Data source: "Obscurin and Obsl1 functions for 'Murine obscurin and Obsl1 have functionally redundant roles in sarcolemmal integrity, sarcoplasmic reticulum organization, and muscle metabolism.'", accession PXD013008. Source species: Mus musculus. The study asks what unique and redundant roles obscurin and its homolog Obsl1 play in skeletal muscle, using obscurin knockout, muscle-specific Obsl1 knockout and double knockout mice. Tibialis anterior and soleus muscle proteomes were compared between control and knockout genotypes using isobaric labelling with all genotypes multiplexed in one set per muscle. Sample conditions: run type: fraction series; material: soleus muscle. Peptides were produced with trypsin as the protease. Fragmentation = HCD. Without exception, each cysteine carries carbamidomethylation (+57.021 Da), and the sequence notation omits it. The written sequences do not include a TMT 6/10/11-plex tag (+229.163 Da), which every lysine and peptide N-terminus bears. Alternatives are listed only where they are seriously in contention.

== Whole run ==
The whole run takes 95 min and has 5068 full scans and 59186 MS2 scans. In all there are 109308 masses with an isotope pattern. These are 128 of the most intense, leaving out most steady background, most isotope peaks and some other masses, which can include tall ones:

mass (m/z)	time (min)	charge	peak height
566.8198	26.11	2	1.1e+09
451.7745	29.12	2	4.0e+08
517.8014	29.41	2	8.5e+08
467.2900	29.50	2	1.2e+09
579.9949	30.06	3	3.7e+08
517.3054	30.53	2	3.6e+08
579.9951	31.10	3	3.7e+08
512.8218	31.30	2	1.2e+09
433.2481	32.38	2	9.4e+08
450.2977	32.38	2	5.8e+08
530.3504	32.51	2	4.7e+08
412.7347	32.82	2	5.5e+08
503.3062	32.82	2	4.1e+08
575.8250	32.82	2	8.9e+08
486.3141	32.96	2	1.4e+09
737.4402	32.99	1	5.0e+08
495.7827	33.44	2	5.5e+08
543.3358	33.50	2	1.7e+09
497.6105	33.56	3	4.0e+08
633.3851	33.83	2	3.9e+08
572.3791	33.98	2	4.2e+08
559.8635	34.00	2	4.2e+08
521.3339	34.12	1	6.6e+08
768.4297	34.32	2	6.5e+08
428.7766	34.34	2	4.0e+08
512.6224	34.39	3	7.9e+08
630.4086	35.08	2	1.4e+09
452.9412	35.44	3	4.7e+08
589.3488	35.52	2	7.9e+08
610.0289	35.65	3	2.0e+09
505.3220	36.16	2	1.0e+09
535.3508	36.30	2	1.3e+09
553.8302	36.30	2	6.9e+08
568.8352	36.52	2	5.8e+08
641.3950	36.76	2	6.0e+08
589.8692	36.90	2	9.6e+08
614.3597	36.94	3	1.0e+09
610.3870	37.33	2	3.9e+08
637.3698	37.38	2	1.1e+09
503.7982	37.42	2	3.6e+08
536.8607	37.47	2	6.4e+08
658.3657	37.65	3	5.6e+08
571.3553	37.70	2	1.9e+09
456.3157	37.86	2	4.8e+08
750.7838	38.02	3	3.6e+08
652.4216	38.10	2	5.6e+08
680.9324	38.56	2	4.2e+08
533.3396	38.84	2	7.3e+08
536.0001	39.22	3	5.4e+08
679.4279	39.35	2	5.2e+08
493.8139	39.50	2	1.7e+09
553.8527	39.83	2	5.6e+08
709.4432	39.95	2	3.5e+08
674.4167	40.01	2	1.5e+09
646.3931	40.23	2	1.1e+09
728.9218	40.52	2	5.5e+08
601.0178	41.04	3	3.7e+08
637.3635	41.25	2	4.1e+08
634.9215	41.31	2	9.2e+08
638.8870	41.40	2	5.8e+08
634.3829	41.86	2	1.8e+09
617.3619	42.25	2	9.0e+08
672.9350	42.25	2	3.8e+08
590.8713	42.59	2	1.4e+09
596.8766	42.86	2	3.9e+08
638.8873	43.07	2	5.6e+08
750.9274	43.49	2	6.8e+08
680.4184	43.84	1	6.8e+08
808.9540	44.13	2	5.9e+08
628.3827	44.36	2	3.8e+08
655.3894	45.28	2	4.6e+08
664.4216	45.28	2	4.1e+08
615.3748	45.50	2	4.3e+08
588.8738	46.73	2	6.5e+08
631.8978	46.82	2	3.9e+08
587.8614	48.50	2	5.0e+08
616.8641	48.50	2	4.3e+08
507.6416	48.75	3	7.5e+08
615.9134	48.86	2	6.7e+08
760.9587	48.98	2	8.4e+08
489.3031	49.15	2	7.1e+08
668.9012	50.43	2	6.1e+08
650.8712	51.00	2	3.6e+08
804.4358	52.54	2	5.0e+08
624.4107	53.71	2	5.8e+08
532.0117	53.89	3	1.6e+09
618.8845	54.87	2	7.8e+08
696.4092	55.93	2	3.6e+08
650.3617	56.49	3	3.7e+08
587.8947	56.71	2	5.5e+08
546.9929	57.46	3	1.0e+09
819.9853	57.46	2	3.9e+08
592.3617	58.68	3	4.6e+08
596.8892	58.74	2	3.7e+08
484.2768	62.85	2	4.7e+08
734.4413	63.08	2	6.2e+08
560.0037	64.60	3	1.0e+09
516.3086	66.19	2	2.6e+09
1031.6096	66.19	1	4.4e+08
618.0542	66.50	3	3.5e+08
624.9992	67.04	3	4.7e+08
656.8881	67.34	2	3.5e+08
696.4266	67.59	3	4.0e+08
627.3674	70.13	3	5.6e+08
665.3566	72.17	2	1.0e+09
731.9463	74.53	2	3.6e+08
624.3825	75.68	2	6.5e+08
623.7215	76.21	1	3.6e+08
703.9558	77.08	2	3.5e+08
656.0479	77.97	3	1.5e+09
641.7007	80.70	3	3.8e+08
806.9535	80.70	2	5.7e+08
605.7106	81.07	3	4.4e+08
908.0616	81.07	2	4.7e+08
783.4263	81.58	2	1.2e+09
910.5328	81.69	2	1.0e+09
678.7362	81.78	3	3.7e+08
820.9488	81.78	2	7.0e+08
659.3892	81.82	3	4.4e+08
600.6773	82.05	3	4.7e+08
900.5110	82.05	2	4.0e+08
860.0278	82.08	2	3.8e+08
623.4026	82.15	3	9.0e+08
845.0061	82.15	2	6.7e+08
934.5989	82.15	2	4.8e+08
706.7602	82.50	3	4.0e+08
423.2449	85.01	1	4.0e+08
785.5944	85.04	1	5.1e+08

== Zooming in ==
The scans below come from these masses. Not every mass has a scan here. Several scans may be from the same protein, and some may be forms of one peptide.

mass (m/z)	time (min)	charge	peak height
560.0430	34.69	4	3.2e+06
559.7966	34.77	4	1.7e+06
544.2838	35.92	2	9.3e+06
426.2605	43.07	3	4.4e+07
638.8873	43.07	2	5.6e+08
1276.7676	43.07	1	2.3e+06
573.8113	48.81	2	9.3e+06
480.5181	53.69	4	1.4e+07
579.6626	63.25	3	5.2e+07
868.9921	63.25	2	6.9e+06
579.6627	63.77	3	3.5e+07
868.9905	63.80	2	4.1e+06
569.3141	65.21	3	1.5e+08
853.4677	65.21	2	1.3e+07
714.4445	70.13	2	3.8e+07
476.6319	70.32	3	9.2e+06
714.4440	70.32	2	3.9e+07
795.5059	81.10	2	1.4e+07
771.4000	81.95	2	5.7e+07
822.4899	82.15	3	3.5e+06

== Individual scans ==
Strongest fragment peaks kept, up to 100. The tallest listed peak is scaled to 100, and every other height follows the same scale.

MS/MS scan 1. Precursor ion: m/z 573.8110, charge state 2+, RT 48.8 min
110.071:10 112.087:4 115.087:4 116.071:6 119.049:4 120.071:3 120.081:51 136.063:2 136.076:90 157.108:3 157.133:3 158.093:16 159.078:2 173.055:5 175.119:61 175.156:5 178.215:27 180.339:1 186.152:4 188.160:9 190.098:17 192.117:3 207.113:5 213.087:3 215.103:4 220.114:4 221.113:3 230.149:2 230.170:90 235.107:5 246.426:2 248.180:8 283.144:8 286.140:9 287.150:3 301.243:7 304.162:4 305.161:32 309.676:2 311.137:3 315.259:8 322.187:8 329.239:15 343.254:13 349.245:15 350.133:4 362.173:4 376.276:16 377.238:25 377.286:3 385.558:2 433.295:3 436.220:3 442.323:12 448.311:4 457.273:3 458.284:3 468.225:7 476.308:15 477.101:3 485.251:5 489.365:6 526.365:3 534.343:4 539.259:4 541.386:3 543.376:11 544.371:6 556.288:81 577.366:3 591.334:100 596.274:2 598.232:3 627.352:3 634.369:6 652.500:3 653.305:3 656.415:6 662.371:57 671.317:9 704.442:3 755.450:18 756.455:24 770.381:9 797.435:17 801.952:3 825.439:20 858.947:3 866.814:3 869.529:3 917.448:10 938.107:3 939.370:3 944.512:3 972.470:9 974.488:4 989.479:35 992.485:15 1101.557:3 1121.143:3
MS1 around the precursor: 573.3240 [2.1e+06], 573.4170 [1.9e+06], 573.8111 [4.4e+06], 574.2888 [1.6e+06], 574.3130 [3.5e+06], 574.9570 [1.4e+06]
Hits: {"FVDAYFR": "confident, 99%"}
Identified fragments:
- 112.087: Imm-R-17
- 120.081: Imm-F
- 136.076: Imm-Y
- 157.108: y1-18
- 158.093: y1-17
- 175.119: y1
- 207.113: int AY-28
- 215.103: int VD
- 230.170: cleaved tag
- 235.107: int AY
- 283.144: int YF-28
- 286.140: int VDA
- 305.161: y2-17
- 311.137: int YF
- 322.187: y2
- 349.245: a1
- 350.133: int DAY
- 377.238: b1
- 448.311: a2
- 468.225: y3-17
- 476.308: b2
- 485.251: y3
- 539.259: y4-17
- 556.288: y4
- 591.334: b3
- 653.305: y5-18
- 662.371: b4
- 671.317: y5
- 770.381: y6
- 797.435: a5
- 825.439: b5

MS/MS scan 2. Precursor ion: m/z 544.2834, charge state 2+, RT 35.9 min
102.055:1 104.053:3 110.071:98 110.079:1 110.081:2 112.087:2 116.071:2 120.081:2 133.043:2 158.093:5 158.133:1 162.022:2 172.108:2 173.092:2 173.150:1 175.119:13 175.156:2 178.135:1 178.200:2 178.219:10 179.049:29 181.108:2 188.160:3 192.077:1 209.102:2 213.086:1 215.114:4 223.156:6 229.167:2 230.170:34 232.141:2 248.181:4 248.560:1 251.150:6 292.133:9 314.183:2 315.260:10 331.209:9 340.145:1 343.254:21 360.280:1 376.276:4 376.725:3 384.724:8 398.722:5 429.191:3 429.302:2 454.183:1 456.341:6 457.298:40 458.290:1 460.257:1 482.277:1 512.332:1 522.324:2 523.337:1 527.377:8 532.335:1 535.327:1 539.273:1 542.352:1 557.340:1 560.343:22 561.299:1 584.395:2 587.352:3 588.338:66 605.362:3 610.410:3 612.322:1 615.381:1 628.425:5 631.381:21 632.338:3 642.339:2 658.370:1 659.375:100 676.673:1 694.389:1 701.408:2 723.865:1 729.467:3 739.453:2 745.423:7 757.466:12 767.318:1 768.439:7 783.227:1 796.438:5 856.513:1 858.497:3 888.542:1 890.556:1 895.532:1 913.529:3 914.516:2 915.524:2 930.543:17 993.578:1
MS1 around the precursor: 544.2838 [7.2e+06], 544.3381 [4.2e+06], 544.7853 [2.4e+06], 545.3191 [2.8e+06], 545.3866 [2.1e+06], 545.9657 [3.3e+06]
Hits: {"INMAHLC": "probable, 95%"}
Identified fragments:
- 104.053: Imm-M
- 110.071: Imm-H
- 133.043: Imm-C(cam)
- 179.049: y1
- 181.108: int AH-28
- 209.102: int AH
- 223.156: int HL-28
- 230.170: cleaved tag
- 251.150: int HL
- 292.133: y2
- 315.260: a1
- 340.145: int MAH
- 343.254: b1
- 398.722: b5(2+)
- 429.191: y3
- 429.302: a2
- 457.298: b2
- 560.343: a3
- 588.338: b3
- 631.381: a4
- 659.375: b4
- 768.439: a5
- 796.438: b5

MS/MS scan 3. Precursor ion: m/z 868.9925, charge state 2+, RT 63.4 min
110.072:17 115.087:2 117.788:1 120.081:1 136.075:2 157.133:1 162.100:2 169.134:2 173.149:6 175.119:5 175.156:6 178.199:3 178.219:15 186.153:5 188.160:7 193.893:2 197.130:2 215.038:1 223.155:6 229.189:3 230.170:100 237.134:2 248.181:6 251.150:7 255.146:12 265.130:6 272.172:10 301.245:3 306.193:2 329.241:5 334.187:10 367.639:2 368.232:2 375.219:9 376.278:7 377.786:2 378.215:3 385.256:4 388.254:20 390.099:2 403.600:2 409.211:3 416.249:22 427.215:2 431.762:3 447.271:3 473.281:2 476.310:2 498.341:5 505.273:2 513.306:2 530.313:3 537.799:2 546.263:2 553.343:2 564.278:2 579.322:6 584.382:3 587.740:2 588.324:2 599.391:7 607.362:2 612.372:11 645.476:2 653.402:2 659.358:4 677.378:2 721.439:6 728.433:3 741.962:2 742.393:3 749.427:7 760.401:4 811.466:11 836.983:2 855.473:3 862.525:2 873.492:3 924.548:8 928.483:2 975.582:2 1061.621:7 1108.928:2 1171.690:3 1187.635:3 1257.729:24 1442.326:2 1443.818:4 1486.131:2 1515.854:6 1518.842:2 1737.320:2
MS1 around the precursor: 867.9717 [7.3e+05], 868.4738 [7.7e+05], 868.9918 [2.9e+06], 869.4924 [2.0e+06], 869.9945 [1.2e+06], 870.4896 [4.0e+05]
Hits: {"WPVHLM(+15.99)ETLLPR": "confident, 99%"}
Identified fragments:
- 110.072: Imm-H
- 175.119: y1
- 230.170: cleaved tag
- 255.146: y2-17
- 272.172: y2
- 334.187: int PVH
- 368.232: y3-17
- 385.256: y3
- 388.254: a1
- 416.249: b1
- 447.271: int PVHL
- 498.341: y4
- 505.273: b6(2+)
- 513.306: b2
- 584.382: a3
- 599.391: y5
- 612.372: b3
- 721.439: a4
- 728.433: y6
- 749.427: b4
- 811.466: y7-64
- 862.525: b5
- 924.548: y8-64
- 1257.729: y11-64

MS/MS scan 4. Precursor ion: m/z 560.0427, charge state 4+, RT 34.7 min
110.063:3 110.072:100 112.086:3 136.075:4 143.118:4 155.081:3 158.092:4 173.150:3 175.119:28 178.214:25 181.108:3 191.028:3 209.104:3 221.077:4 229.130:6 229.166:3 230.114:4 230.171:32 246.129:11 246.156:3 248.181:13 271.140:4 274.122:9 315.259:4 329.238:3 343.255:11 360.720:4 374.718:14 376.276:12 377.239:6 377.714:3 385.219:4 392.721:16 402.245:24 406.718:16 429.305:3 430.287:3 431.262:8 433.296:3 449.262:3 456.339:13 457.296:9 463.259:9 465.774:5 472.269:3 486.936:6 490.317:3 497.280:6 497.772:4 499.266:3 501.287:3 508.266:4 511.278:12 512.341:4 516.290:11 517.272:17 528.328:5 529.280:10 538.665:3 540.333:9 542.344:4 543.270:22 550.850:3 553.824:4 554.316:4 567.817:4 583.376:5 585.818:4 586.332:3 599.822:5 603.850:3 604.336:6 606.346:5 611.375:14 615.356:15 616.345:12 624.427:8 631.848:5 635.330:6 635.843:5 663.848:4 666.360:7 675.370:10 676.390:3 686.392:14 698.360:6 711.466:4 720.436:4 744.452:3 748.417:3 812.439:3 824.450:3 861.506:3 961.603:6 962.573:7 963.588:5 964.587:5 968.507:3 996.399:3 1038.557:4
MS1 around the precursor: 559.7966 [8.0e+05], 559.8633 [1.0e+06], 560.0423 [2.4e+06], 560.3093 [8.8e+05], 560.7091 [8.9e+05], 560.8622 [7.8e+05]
Hits: {"INM(+15.99)AHLCIAGSHAVN(+0.98)GVAR": "possible, 45%"}
Identified fragments:
- 110.072: Imm-H
- 112.086: Imm-R-17
- 158.092: y1-17
- 175.119: y1
- 181.108: int AH-28
- 209.104: int AH
- 229.130: y2-17
- 230.171: cleaved tag
- 246.129: int LC-28
- 246.156: y2
- 274.122: int LC
- 315.259: a1
- 343.255: b1
- 385.219: y4-17
- 402.245: y4
- 406.718: b5(2+)
- 429.305: a2
- 457.296: b2
- 463.259: b6(2+)
- 517.272: y5
- 540.333: b3-64
- 543.270: b7(2+)
- 586.332: b3-18
- 599.822: b8(2+)
- 604.336: b3
- 611.375: b4-64
- 616.345: y6
- 635.330: b9(2+)
- 663.848: b10(2+)
- 675.370: b4
- 698.360: b11-18(2+)
- 812.439: b5
- 824.450: y8
- 968.507: y10

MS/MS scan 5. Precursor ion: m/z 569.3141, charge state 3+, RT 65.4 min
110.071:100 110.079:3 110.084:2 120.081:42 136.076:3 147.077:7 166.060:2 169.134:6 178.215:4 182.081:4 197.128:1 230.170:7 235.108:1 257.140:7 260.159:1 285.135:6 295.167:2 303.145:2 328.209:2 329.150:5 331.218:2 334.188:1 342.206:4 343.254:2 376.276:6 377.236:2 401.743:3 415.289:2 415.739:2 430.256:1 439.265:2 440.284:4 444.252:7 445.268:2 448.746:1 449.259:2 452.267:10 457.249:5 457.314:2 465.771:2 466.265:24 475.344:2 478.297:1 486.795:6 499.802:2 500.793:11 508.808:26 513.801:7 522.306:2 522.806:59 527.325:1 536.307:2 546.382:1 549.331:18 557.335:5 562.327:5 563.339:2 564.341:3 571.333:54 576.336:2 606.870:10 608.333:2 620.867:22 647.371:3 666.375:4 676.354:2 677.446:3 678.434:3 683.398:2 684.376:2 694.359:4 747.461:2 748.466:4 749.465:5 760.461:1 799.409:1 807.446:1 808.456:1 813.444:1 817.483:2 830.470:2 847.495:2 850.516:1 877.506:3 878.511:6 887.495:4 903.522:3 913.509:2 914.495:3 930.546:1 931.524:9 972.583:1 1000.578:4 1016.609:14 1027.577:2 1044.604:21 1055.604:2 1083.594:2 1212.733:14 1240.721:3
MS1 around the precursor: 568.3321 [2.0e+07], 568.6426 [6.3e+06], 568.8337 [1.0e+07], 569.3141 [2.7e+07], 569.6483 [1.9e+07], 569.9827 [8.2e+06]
Hits: {"ARPEFTLPVHFY": "confident, 99%"}
Identified fragments:
- 110.071: Imm-H
- 120.081: Imm-F
- 136.076: Imm-Y
- 169.134: int PV-28
- 182.081: y1
- 197.128: int PV
- 230.170: cleaved tag
- 257.140: int HF-28
- 285.135: int HF
- 329.150: y2
- 334.188: int PVH
- 342.206: b4(2+)
- 415.739: b5(2+)
- 440.284: b2-17
- 457.314: b2
- 466.265: b6(2+)
- 513.801: b7-18(2+)
- 522.806: b7(2+)
- 562.327: b8-18(2+)
- 571.333: b8(2+)
- 620.867: b9(2+)
- 666.375: b4-17
- 683.398: b4
- 694.359: y11-18(2+)
- 813.444: b5-17
- 830.470: b5
- 903.522: a6
- 913.509: b6-18
- 914.495: b6-17
- 931.524: b6
- 1016.609: a7
- 1027.577: b7-17
- 1044.604: b7
- 1212.733: a9
- 1240.721: b9

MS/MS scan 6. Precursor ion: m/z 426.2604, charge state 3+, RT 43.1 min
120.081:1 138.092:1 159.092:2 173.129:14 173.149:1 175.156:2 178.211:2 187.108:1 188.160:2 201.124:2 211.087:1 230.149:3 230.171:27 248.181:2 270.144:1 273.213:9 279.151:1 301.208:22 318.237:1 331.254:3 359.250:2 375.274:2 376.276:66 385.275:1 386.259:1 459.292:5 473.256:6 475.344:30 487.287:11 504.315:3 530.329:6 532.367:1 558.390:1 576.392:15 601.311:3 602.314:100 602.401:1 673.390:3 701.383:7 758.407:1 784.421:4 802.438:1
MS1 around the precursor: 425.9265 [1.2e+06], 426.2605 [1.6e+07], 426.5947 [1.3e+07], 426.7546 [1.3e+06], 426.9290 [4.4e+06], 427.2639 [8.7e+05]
Hits: {"AWDVTVK": "confident, 99%"}
Identified fragments:
- 159.092: Imm-W
- 173.129: int VT-28
- 201.124: int VT
- 230.171: cleaved tag
- 273.213: a1
- 301.208: b1
- 359.250: y1-17
- 376.276: y1
- 459.292: a2
- 475.344: y2
- 487.287: b2
- 576.392: y3
- 602.314: b3
- 673.390: a4
- 701.383: b4
- 784.421: b5-18
- 802.438: b5

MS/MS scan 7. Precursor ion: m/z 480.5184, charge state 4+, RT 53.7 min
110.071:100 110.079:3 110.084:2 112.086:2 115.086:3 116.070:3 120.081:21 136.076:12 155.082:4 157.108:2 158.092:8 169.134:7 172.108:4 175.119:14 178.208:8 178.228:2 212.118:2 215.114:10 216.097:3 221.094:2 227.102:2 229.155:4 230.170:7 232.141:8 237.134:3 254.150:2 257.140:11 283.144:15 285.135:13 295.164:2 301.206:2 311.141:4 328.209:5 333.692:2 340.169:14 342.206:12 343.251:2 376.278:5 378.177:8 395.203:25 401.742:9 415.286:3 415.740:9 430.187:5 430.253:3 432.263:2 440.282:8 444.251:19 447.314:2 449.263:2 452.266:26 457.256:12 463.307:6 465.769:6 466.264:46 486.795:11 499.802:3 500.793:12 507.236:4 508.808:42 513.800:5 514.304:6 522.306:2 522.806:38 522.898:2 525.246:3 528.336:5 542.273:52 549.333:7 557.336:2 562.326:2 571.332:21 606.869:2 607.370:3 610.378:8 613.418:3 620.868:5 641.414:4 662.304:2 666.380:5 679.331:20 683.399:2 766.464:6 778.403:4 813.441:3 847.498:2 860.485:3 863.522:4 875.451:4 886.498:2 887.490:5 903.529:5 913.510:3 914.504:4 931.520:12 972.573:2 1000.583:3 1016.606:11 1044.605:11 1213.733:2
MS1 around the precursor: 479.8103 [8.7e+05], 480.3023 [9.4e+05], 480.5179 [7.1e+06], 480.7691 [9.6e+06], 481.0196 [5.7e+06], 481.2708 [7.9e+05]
Compared with scan 5, the neutral mass is about 213.12 Da heavier. Recurring here: that scan's b4(2+), b5(2+), b6, b6(2+), b7, b7(2+), b8(2+) and b9(2+). Shifted by that mass: scan 5's y1 to 395.203 (y3 here), y2 to 542.273 (y4 here).
Hits: {"ARPEFTLPVHFYGR": "confident, 99%"}
Identified fragments:
- 110.071: Imm-H
- 112.086: Imm-R-17
- 120.081: Imm-F
- 136.076: Imm-Y
- 157.108: y1-18
- 158.092: y1-17
- 175.119: y1
- 215.114: y2-17
- 221.094: int YG
- 227.102: int PE
- 229.155: b2(2+)
- 230.170: cleaved tag
- 232.141: y2
- 237.134: int VH
- 257.140: int HF-28
- 283.144: int FY-28
- 285.135: int HF
- 301.206: b1
- 311.141: int FY
- 333.692: b4-17(2+)
- 340.169: y5(2+)
- 342.206: b4(2+)
- 378.177: y3-17
- 395.203: y3
- 415.740: b5(2+)
- 440.282: b2-17
- 457.256: b6-18(2+)
- 466.264: b6(2+)
- 513.800: b7-18(2+)
- 514.304: b7-18(2+) 13C
- 522.806: b7(2+)
- 525.246: y4-17
- 542.273: y4
- 562.326: b8-18(2+)
- 571.332: b8(2+)
- 620.868: b9(2+)
- 662.304: y5-17
- 666.380: b4-17
- 679.331: y5
- 683.399: b4
- 778.403: y6
- 813.441: b5-17
- 875.451: y7
- 903.529: a6
- 913.510: b6-18
- 931.520: b6
- 1016.606: a7
- 1044.605: b7

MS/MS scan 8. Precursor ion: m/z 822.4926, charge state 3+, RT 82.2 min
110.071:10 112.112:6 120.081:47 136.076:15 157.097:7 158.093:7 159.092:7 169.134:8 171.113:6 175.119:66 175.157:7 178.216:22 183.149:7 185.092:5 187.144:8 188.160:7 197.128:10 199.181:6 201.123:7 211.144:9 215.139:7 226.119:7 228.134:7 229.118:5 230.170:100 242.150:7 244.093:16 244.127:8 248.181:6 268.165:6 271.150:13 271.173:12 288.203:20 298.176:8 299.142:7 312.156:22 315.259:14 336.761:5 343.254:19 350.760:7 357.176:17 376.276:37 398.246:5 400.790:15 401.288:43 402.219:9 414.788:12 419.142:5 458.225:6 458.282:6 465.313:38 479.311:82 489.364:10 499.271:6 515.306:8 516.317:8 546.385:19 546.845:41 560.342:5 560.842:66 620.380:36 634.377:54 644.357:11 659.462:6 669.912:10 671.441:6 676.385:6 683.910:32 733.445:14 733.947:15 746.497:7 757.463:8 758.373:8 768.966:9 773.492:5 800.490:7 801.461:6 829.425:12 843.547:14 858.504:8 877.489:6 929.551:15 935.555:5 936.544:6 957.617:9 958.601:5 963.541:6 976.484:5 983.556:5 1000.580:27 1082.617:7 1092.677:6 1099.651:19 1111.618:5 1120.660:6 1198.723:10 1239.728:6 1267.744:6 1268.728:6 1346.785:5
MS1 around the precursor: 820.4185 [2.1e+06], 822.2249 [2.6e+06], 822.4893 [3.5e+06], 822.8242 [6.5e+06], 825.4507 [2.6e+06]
Hits: {"LKQEYFVVAATLQDIIR": "confident, 99%"}
Identified fragments:
- 120.081: Imm-F
- 136.076: Imm-Y
- 158.093: y1-17
- 171.113: int VA
- 175.119: y1
- 187.144: int TL-28
- 197.128: int TL-18
- 201.123: int DI-28
- 215.139: int TL
- 229.118: int DI
- 230.170: cleaved tag
- 242.150: int LQ
- 244.093: int QD
- 288.203: y2
- 315.259: a1
- 343.254: b1
- 350.760: b2(2+)
- 357.176: int LQD
- 401.288: y3
- 414.788: b3(2+)
- 458.225: int TLQD
- 479.311: b4(2+)
- 516.317: y4
- 560.842: b5(2+)
- 634.377: b6(2+)
- 683.910: b7(2+)
- 733.445: b8(2+)
- 733.947: b8(2+) 13C
- 757.463: y6
- 768.966: b9(2+)
- 858.504: y7
- 929.551: y8
- 957.617: b4
- 983.556: y9-17
- 1000.580: y9
- 1082.617: y10-17
- 1099.651: y10
- 1198.723: y11
- 1267.744: b6

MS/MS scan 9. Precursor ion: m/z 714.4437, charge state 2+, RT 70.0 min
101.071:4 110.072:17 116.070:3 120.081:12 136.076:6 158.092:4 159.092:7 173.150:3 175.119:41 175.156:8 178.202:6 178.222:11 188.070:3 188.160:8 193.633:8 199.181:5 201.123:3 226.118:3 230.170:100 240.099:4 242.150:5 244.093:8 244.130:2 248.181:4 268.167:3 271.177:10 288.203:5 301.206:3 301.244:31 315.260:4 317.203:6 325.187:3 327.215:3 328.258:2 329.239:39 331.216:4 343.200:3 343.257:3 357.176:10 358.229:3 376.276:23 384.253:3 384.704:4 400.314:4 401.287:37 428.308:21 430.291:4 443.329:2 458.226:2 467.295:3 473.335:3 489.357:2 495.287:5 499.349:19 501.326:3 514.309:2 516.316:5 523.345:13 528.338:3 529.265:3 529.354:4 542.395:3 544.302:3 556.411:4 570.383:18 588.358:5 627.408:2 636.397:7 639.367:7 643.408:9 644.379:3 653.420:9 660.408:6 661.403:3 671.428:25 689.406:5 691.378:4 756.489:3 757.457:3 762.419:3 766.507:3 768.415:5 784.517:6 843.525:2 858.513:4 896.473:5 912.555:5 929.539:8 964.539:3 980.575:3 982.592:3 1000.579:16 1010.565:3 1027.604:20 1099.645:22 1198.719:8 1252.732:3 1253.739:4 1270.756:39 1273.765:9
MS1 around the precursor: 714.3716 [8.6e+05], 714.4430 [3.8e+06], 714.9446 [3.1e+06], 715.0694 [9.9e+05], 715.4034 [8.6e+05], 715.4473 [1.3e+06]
Against scan 8, this peptide measures about 1037.58 Da lighter. Shared peaks include that scan's y2, y3, y4, y6, y7, y8, y9 and y10.
Hits: {"VVAATLQDIIR": "confident, 99%"}
Identified fragments:
- 101.071: Imm-Q
- 158.092: y1-17
- 175.119: y1
- 226.118: int AAT-18
- 230.170: cleaved tag
- 242.150: int LQ
- 244.093: int QD
- 244.130: int AAT
- 271.177: y2-17
- 288.203: y2
- 301.244: a1
- 325.187: int TLQ-18
- 329.239: b1
- 343.200: int TLQ
- 357.176: int LQD
- 400.314: a2
- 401.287: y3
- 428.308: b2
- 458.226: int TLQD
- 499.349: b3
- 516.316: y4
- 570.383: b4
- 644.379: y5
- 653.420: b5-18
- 671.428: b5
- 757.457: y6
- 766.507: b6-18
- 784.517: b6
- 858.513: y7
- 929.539: y8
- 1000.579: y9
- 1010.565: b8-17
- 1027.604: b8
- 1099.645: y10

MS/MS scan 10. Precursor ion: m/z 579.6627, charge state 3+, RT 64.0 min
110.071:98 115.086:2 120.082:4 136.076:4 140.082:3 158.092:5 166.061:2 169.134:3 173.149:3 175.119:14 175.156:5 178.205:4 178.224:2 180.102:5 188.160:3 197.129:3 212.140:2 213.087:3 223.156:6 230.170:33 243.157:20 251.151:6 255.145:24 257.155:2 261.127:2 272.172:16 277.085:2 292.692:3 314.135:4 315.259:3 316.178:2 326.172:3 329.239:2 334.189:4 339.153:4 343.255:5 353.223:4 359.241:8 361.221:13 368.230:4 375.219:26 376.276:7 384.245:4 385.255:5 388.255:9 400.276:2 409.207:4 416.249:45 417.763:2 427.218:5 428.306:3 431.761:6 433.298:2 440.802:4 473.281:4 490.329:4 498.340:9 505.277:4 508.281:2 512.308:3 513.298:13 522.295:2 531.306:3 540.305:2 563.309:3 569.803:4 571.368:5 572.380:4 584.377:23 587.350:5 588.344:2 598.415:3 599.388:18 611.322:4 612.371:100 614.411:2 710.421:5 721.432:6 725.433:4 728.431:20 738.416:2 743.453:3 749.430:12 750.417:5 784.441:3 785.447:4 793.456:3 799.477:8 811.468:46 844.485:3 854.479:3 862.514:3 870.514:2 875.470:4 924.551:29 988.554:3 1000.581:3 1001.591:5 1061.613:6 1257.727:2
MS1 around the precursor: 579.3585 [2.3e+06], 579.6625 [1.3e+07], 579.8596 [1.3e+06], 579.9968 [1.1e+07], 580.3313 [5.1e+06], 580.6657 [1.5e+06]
Same neutral mass as scan 3, in a different charge state. The peaks in common include scan 3's b5, b6(2+), y1, y2, y3, y4, y5 and y6.
Hits: {"WPVHLM(+15.99)ETLLPR": "confident, 99%"}
Identified fragments:
- 110.071: Imm-H
- 158.092: y1-17
- 169.134: int PV-28
- 175.119: y1
- 197.129: int PV
- 223.156: int HL-28
- 230.170: cleaved tag
- 251.151: int HL
- 255.145: y2-17
- 261.127: int LM(+15.99)
- 272.172: y2
- 277.085: int M(+15.99)E
- 334.189: int PVH
- 368.230: y3-17
- 375.219: b4(2+)
- 385.255: y3
- 388.255: a1
- 416.249: b1
- 431.761: b5(2+)
- 498.340: y4
- 505.277: b6(2+)
- 513.298: b2
- 531.306: y9-64(2+)
- 563.309: y9(2+)
- 569.803: b7(2+)
- 584.377: a3
- 599.388: y5
- 611.322: b8-18(2+)
- 612.371: b3
- 710.421: y6-18
- 721.432: a4
- 728.431: y6
- 749.430: b4
- 811.468: y7-64
- 862.514: b5
- 875.470: y7
- 924.551: y8-64
- 988.554: y8
- 1061.613: y9-64
- 1257.727: y11-64

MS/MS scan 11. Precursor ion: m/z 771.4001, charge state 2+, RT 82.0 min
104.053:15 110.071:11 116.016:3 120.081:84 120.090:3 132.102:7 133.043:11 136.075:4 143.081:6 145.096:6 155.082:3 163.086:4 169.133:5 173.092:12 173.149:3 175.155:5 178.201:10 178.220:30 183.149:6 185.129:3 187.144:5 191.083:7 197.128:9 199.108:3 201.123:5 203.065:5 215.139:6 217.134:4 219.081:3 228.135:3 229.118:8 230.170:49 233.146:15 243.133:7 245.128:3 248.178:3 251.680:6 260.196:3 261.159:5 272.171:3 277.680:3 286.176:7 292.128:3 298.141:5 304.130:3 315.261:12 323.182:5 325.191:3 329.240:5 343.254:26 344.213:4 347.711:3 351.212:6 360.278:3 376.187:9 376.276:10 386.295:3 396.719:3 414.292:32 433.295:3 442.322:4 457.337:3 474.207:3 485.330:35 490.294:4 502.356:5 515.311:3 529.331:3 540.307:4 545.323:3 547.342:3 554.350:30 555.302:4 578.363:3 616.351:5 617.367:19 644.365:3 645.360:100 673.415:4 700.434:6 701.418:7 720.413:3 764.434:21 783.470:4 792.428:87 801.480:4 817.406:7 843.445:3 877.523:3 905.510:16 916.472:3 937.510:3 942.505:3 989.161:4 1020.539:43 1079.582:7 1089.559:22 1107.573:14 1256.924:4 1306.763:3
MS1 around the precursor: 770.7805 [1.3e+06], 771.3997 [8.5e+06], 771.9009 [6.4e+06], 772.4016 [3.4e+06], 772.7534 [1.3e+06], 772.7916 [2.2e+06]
Hits: {"LAACFLDSMATL": "confident, 99%"}
Identified fragments:
- 104.053: Imm-M
- 120.081: Imm-F
- 132.102: y1
- 133.043: Imm-C(cam)
- 143.081: int AA
- 145.096: int AT-28
- 155.082: int AT-18
- 173.092: int AT
- 191.083: int SM-28
- 201.123: int LD-28
- 203.065: int DS
- 215.139: y2-18
- 219.081: int SM
- 229.118: int LD
- 230.170: cleaved tag
- 261.159: int FL
- 286.176: y3-18
- 304.130: int MAT
- 315.261: a1
- 343.254: b1
- 376.187: int FLD
- 386.295: a2
- 414.292: b2
- 457.337: a3
- 485.330: b3
- 617.367: a4
- 645.360: b4
- 764.434: a5
- 792.428: b5
- 877.523: a6
- 905.510: b6
- 1020.539: b7
- 1079.582: a8
- 1089.559: b8-18
- 1107.573: b8

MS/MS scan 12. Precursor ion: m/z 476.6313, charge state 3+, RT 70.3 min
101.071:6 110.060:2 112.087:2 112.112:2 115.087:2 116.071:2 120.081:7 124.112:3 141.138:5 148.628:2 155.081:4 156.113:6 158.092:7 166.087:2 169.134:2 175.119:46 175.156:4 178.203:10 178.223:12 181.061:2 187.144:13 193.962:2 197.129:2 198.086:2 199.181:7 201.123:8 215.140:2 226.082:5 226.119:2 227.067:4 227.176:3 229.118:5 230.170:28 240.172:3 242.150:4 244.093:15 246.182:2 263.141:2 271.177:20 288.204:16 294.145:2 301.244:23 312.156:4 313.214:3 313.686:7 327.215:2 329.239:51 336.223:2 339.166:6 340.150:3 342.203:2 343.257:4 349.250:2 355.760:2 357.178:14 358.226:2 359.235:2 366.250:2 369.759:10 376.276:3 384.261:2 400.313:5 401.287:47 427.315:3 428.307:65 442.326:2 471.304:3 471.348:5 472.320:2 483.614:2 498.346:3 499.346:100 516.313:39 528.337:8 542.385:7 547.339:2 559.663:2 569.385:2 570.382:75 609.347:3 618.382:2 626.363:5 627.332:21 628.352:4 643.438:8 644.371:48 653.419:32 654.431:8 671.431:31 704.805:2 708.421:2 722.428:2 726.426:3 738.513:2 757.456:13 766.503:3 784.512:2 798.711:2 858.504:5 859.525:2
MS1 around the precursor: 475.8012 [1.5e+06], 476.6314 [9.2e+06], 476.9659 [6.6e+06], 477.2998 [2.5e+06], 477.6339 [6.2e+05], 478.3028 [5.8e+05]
The same neutral mass as scan 9, at another charge and at about the same time. Shared peaks include scan 9's b6, y1, y2, y3, y4, y5, y6 and y7.
Hits: {"VVAATLQDIIR": "confident, 99%"}
Identified fragments:
- 101.071: Imm-Q
- 112.087: Imm-R-17
- 158.092: y1-17
- 175.119: y1
- 187.144: int TL-28
- 197.129: int TL-18
- 199.181: int II-28
- 201.123: int DI-28
- 215.140: int TL
- 227.176: int II
- 229.118: int DI
- 230.170: cleaved tag
- 242.150: int LQ
- 244.093: int QD
- 271.177: y2-17
- 288.204: y2
- 301.244: a1
- 313.686: y5-18(2+)
- 329.239: b1
- 342.203: int DII
- 357.178: int LQD
- 384.261: y3-17
- 400.313: a2
- 401.287: y3
- 428.307: b2
- 471.348: a3
- 499.346: b3
- 516.313: y4
- 542.385: a4
- 570.382: b4
- 626.363: y5-18
- 643.438: a5
- 644.371: y5
- 653.419: b5-18
- 671.431: b5
- 757.456: y6
- 766.503: b6-18
- 784.512: b6
- 858.504: y7

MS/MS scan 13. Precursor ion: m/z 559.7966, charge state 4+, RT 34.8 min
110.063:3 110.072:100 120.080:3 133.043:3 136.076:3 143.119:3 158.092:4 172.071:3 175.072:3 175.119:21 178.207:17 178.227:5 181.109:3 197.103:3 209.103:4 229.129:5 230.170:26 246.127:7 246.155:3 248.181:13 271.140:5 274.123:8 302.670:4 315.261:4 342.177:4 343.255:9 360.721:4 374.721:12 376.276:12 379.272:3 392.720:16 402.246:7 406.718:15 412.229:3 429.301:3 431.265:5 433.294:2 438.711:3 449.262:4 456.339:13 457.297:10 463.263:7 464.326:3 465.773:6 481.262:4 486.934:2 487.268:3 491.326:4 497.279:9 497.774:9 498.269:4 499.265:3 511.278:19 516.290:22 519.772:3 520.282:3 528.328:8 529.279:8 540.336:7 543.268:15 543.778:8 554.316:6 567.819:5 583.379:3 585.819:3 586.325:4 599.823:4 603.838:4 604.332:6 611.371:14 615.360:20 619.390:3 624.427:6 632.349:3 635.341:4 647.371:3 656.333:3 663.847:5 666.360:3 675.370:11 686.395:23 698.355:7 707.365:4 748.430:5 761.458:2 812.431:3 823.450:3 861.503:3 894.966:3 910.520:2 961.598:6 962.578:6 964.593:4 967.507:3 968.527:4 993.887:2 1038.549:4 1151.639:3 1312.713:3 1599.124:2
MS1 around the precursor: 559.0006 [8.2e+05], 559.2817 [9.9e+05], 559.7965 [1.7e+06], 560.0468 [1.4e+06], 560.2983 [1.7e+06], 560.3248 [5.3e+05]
Hits: {"INM(+15.99)AHLCIAGSHAVNGVAR": "confident, 99%"}
Identified fragments:
- 110.072: Imm-H
- 133.043: Imm-C(cam)
- 158.092: y1-17
- 172.071: int NG
- 175.119: y1
- 181.109: int AH-28
- 209.103: int AH
- 229.129: y2-17
- 230.170: cleaved tag
- 246.127: int LC-28
- 246.155: y2
- 271.140: int VNG
- 274.123: int LC
- 315.261: a1
- 342.177: int AVNG
- 343.255: b1
- 402.246: y4
- 406.718: b5(2+)
- 412.229: y8(2+)
- 429.301: a2
- 457.297: b2
- 463.263: b6(2+)
- 499.265: y5-17
- 516.290: y5
- 519.772: y11(2+)
- 540.336: b3-64
- 543.268: b7(2+)
- 586.325: b3-18
- 599.823: b8(2+)
- 604.332: b3
- 611.371: b4-64
- 615.360: y6
- 635.341: b9(2+)
- 647.371: a4
- 656.333: y13(2+)
- 663.847: b10(2+)
- 675.370: b4
- 686.395: y7
- 698.355: b11-18(2+)
- 707.365: b11(2+)
- 748.430: b5-64
- 812.431: b5
- 823.450: y8
- 967.507: y10
- 1038.549: y11
- 1151.639: y12

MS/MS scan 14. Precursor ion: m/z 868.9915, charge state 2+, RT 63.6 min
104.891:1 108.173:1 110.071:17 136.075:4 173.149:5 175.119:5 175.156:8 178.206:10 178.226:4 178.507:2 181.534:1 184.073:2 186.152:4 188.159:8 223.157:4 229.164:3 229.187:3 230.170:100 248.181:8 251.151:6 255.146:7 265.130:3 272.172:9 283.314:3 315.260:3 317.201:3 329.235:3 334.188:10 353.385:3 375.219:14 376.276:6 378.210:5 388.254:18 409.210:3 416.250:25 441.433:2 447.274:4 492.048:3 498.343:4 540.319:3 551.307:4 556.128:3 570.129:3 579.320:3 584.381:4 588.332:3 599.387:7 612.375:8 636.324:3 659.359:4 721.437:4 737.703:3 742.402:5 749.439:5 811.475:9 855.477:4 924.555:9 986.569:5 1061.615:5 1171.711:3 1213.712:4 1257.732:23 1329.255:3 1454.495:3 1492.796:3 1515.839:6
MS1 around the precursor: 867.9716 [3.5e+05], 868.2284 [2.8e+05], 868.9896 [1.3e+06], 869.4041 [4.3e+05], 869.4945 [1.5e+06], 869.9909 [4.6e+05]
The same precursor as scan 3 and at about the same time. The peaks in common include scan 3's b1, b3, b4, y1, y2, y4 and y5.
Hits: {"WPVHLM(+15.99)ETLLPR": "confident, 99%"}
Identified fragments:
- 110.071: Imm-H
- 175.119: y1
- 230.170: cleaved tag
- 255.146: y2-17
- 272.172: y2
- 334.188: int PVH
- 388.254: a1
- 416.250: b1
- 447.274: int PVHL
- 498.343: y4
- 584.381: a3
- 599.387: y5
- 612.375: b3
- 721.437: a4
- 749.439: b4
- 924.555: y8-64
- 1061.615: y9-64
- 1257.732: y11-64

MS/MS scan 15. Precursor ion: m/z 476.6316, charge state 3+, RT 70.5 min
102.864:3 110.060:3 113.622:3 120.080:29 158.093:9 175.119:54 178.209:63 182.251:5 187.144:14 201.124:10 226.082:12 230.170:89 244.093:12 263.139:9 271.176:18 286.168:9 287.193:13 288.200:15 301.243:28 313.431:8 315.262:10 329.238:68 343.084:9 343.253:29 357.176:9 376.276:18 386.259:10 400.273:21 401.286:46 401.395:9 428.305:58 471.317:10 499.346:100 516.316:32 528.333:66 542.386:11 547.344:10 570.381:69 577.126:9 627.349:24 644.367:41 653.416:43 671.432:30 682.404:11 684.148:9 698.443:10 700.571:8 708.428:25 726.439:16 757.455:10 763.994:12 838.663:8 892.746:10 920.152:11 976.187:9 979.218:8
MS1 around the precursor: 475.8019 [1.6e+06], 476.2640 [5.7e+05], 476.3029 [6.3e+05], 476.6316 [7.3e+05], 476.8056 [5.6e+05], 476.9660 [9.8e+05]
Same neutral mass as scan 9, in a different charge state. Recurring here: scan 9's b4, b5, y1, y2, y3, y4, y5 and y6.
Hits: {"VVAATLQDIIR": "confident, 99%"}
Identified fragments:
- 158.093: y1-17
- 175.119: y1
- 230.170: cleaved tag
- 244.093: int QD
- 271.176: y2-17
- 288.200: y2
- 301.243: a1
- 329.238: b1
- 357.176: int LQD
- 401.286: y3
- 428.305: b2
- 499.346: b3
- 516.316: y4
- 542.386: a4
- 570.381: b4
- 627.349: y5-17
- 644.367: y5
- 653.416: b5-18
- 671.432: b5
- 757.455: y6

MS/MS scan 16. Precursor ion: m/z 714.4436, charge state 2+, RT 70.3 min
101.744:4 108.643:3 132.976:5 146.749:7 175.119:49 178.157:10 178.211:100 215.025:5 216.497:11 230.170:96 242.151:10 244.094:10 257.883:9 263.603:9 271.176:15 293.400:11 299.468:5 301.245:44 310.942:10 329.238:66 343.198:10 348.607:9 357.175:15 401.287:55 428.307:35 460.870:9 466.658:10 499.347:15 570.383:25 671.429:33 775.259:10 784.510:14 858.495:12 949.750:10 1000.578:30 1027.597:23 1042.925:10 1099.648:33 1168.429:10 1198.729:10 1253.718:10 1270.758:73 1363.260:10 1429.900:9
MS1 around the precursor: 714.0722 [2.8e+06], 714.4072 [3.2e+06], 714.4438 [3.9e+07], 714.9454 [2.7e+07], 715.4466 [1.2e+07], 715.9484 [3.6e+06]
Same precursor as scan 9 and at about the same time. The peaks in common include scan 9's b4, b5, b6, b8, y1, y3, y9 and y10.
Hits: {"VVAATLQDIIR": "confident, 99%"}
Identified fragments:
- 175.119: y1
- 230.170: cleaved tag
- 242.151: int LQ
- 244.094: int QD
- 271.176: y2-17
- 301.245: a1
- 329.238: b1
- 343.198: int TLQ
- 357.175: int LQD
- 401.287: y3
- 428.307: b2
- 499.347: b3
- 570.383: b4
- 671.429: b5
- 784.510: b6
- 1000.578: y9
- 1027.597: b8
- 1099.648: y10

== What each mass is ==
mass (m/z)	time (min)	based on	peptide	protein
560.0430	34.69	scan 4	INM(+15.99)AHLCIAGSHAVN(+0.98)GVAR (only a guess)	Pygm, if the peptide is right
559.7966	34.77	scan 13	INM(+15.99)AHLCIAGSHAVNGVAR	Pygm
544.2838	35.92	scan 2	INMAHLC	Pygm (or a close relative)
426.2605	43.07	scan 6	AWDVTVK	Pygm
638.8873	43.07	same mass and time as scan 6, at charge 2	AWDVTVK	Pygm
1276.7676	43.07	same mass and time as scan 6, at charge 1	AWDVTVK	Pygm
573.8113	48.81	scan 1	FVDAYFR	Acss1
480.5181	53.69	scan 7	ARPEFTLPVHFYGR	Pygm
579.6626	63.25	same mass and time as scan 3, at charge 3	WPVHLM(+15.99)ETLLPR	Pygm
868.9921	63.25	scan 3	WPVHLM(+15.99)ETLLPR	Pygm
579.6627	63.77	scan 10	WPVHLM(+15.99)ETLLPR	Pygm
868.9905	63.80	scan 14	WPVHLM(+15.99)ETLLPR	Pygm
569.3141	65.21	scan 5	ARPEFTLPVHFY	Pygm
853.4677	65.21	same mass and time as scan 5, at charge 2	ARPEFTLPVHFY	Pygm
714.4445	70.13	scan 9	VVAATLQDIIR	Pygm (or a close relative)
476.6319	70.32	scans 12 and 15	VVAATLQDIIR	Pygm (or a close relative)
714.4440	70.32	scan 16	VVAATLQDIIR	Pygm (or a close relative)
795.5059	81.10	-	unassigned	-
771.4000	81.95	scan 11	LAACFLDSMATL	Pygm (or a close relative)
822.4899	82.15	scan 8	LKQEYFVVAATLQDIIR	Pygm (or a close relative)

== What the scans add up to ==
- Scans 2, 3, 5, 6, 7, 8, 9, 10, 11, 12, 13, 14, 15 and 16: 9 peptides of Glycogen phosphorylase, muscle form (Pygm, Q9WUB3). These scans cover residues 140-151, 193-206, 294-310, 365-371, 388-399 and 440-458 of its 842 residues. 4 of the peptides could also come from a close relative. Scan 4 may belong here too.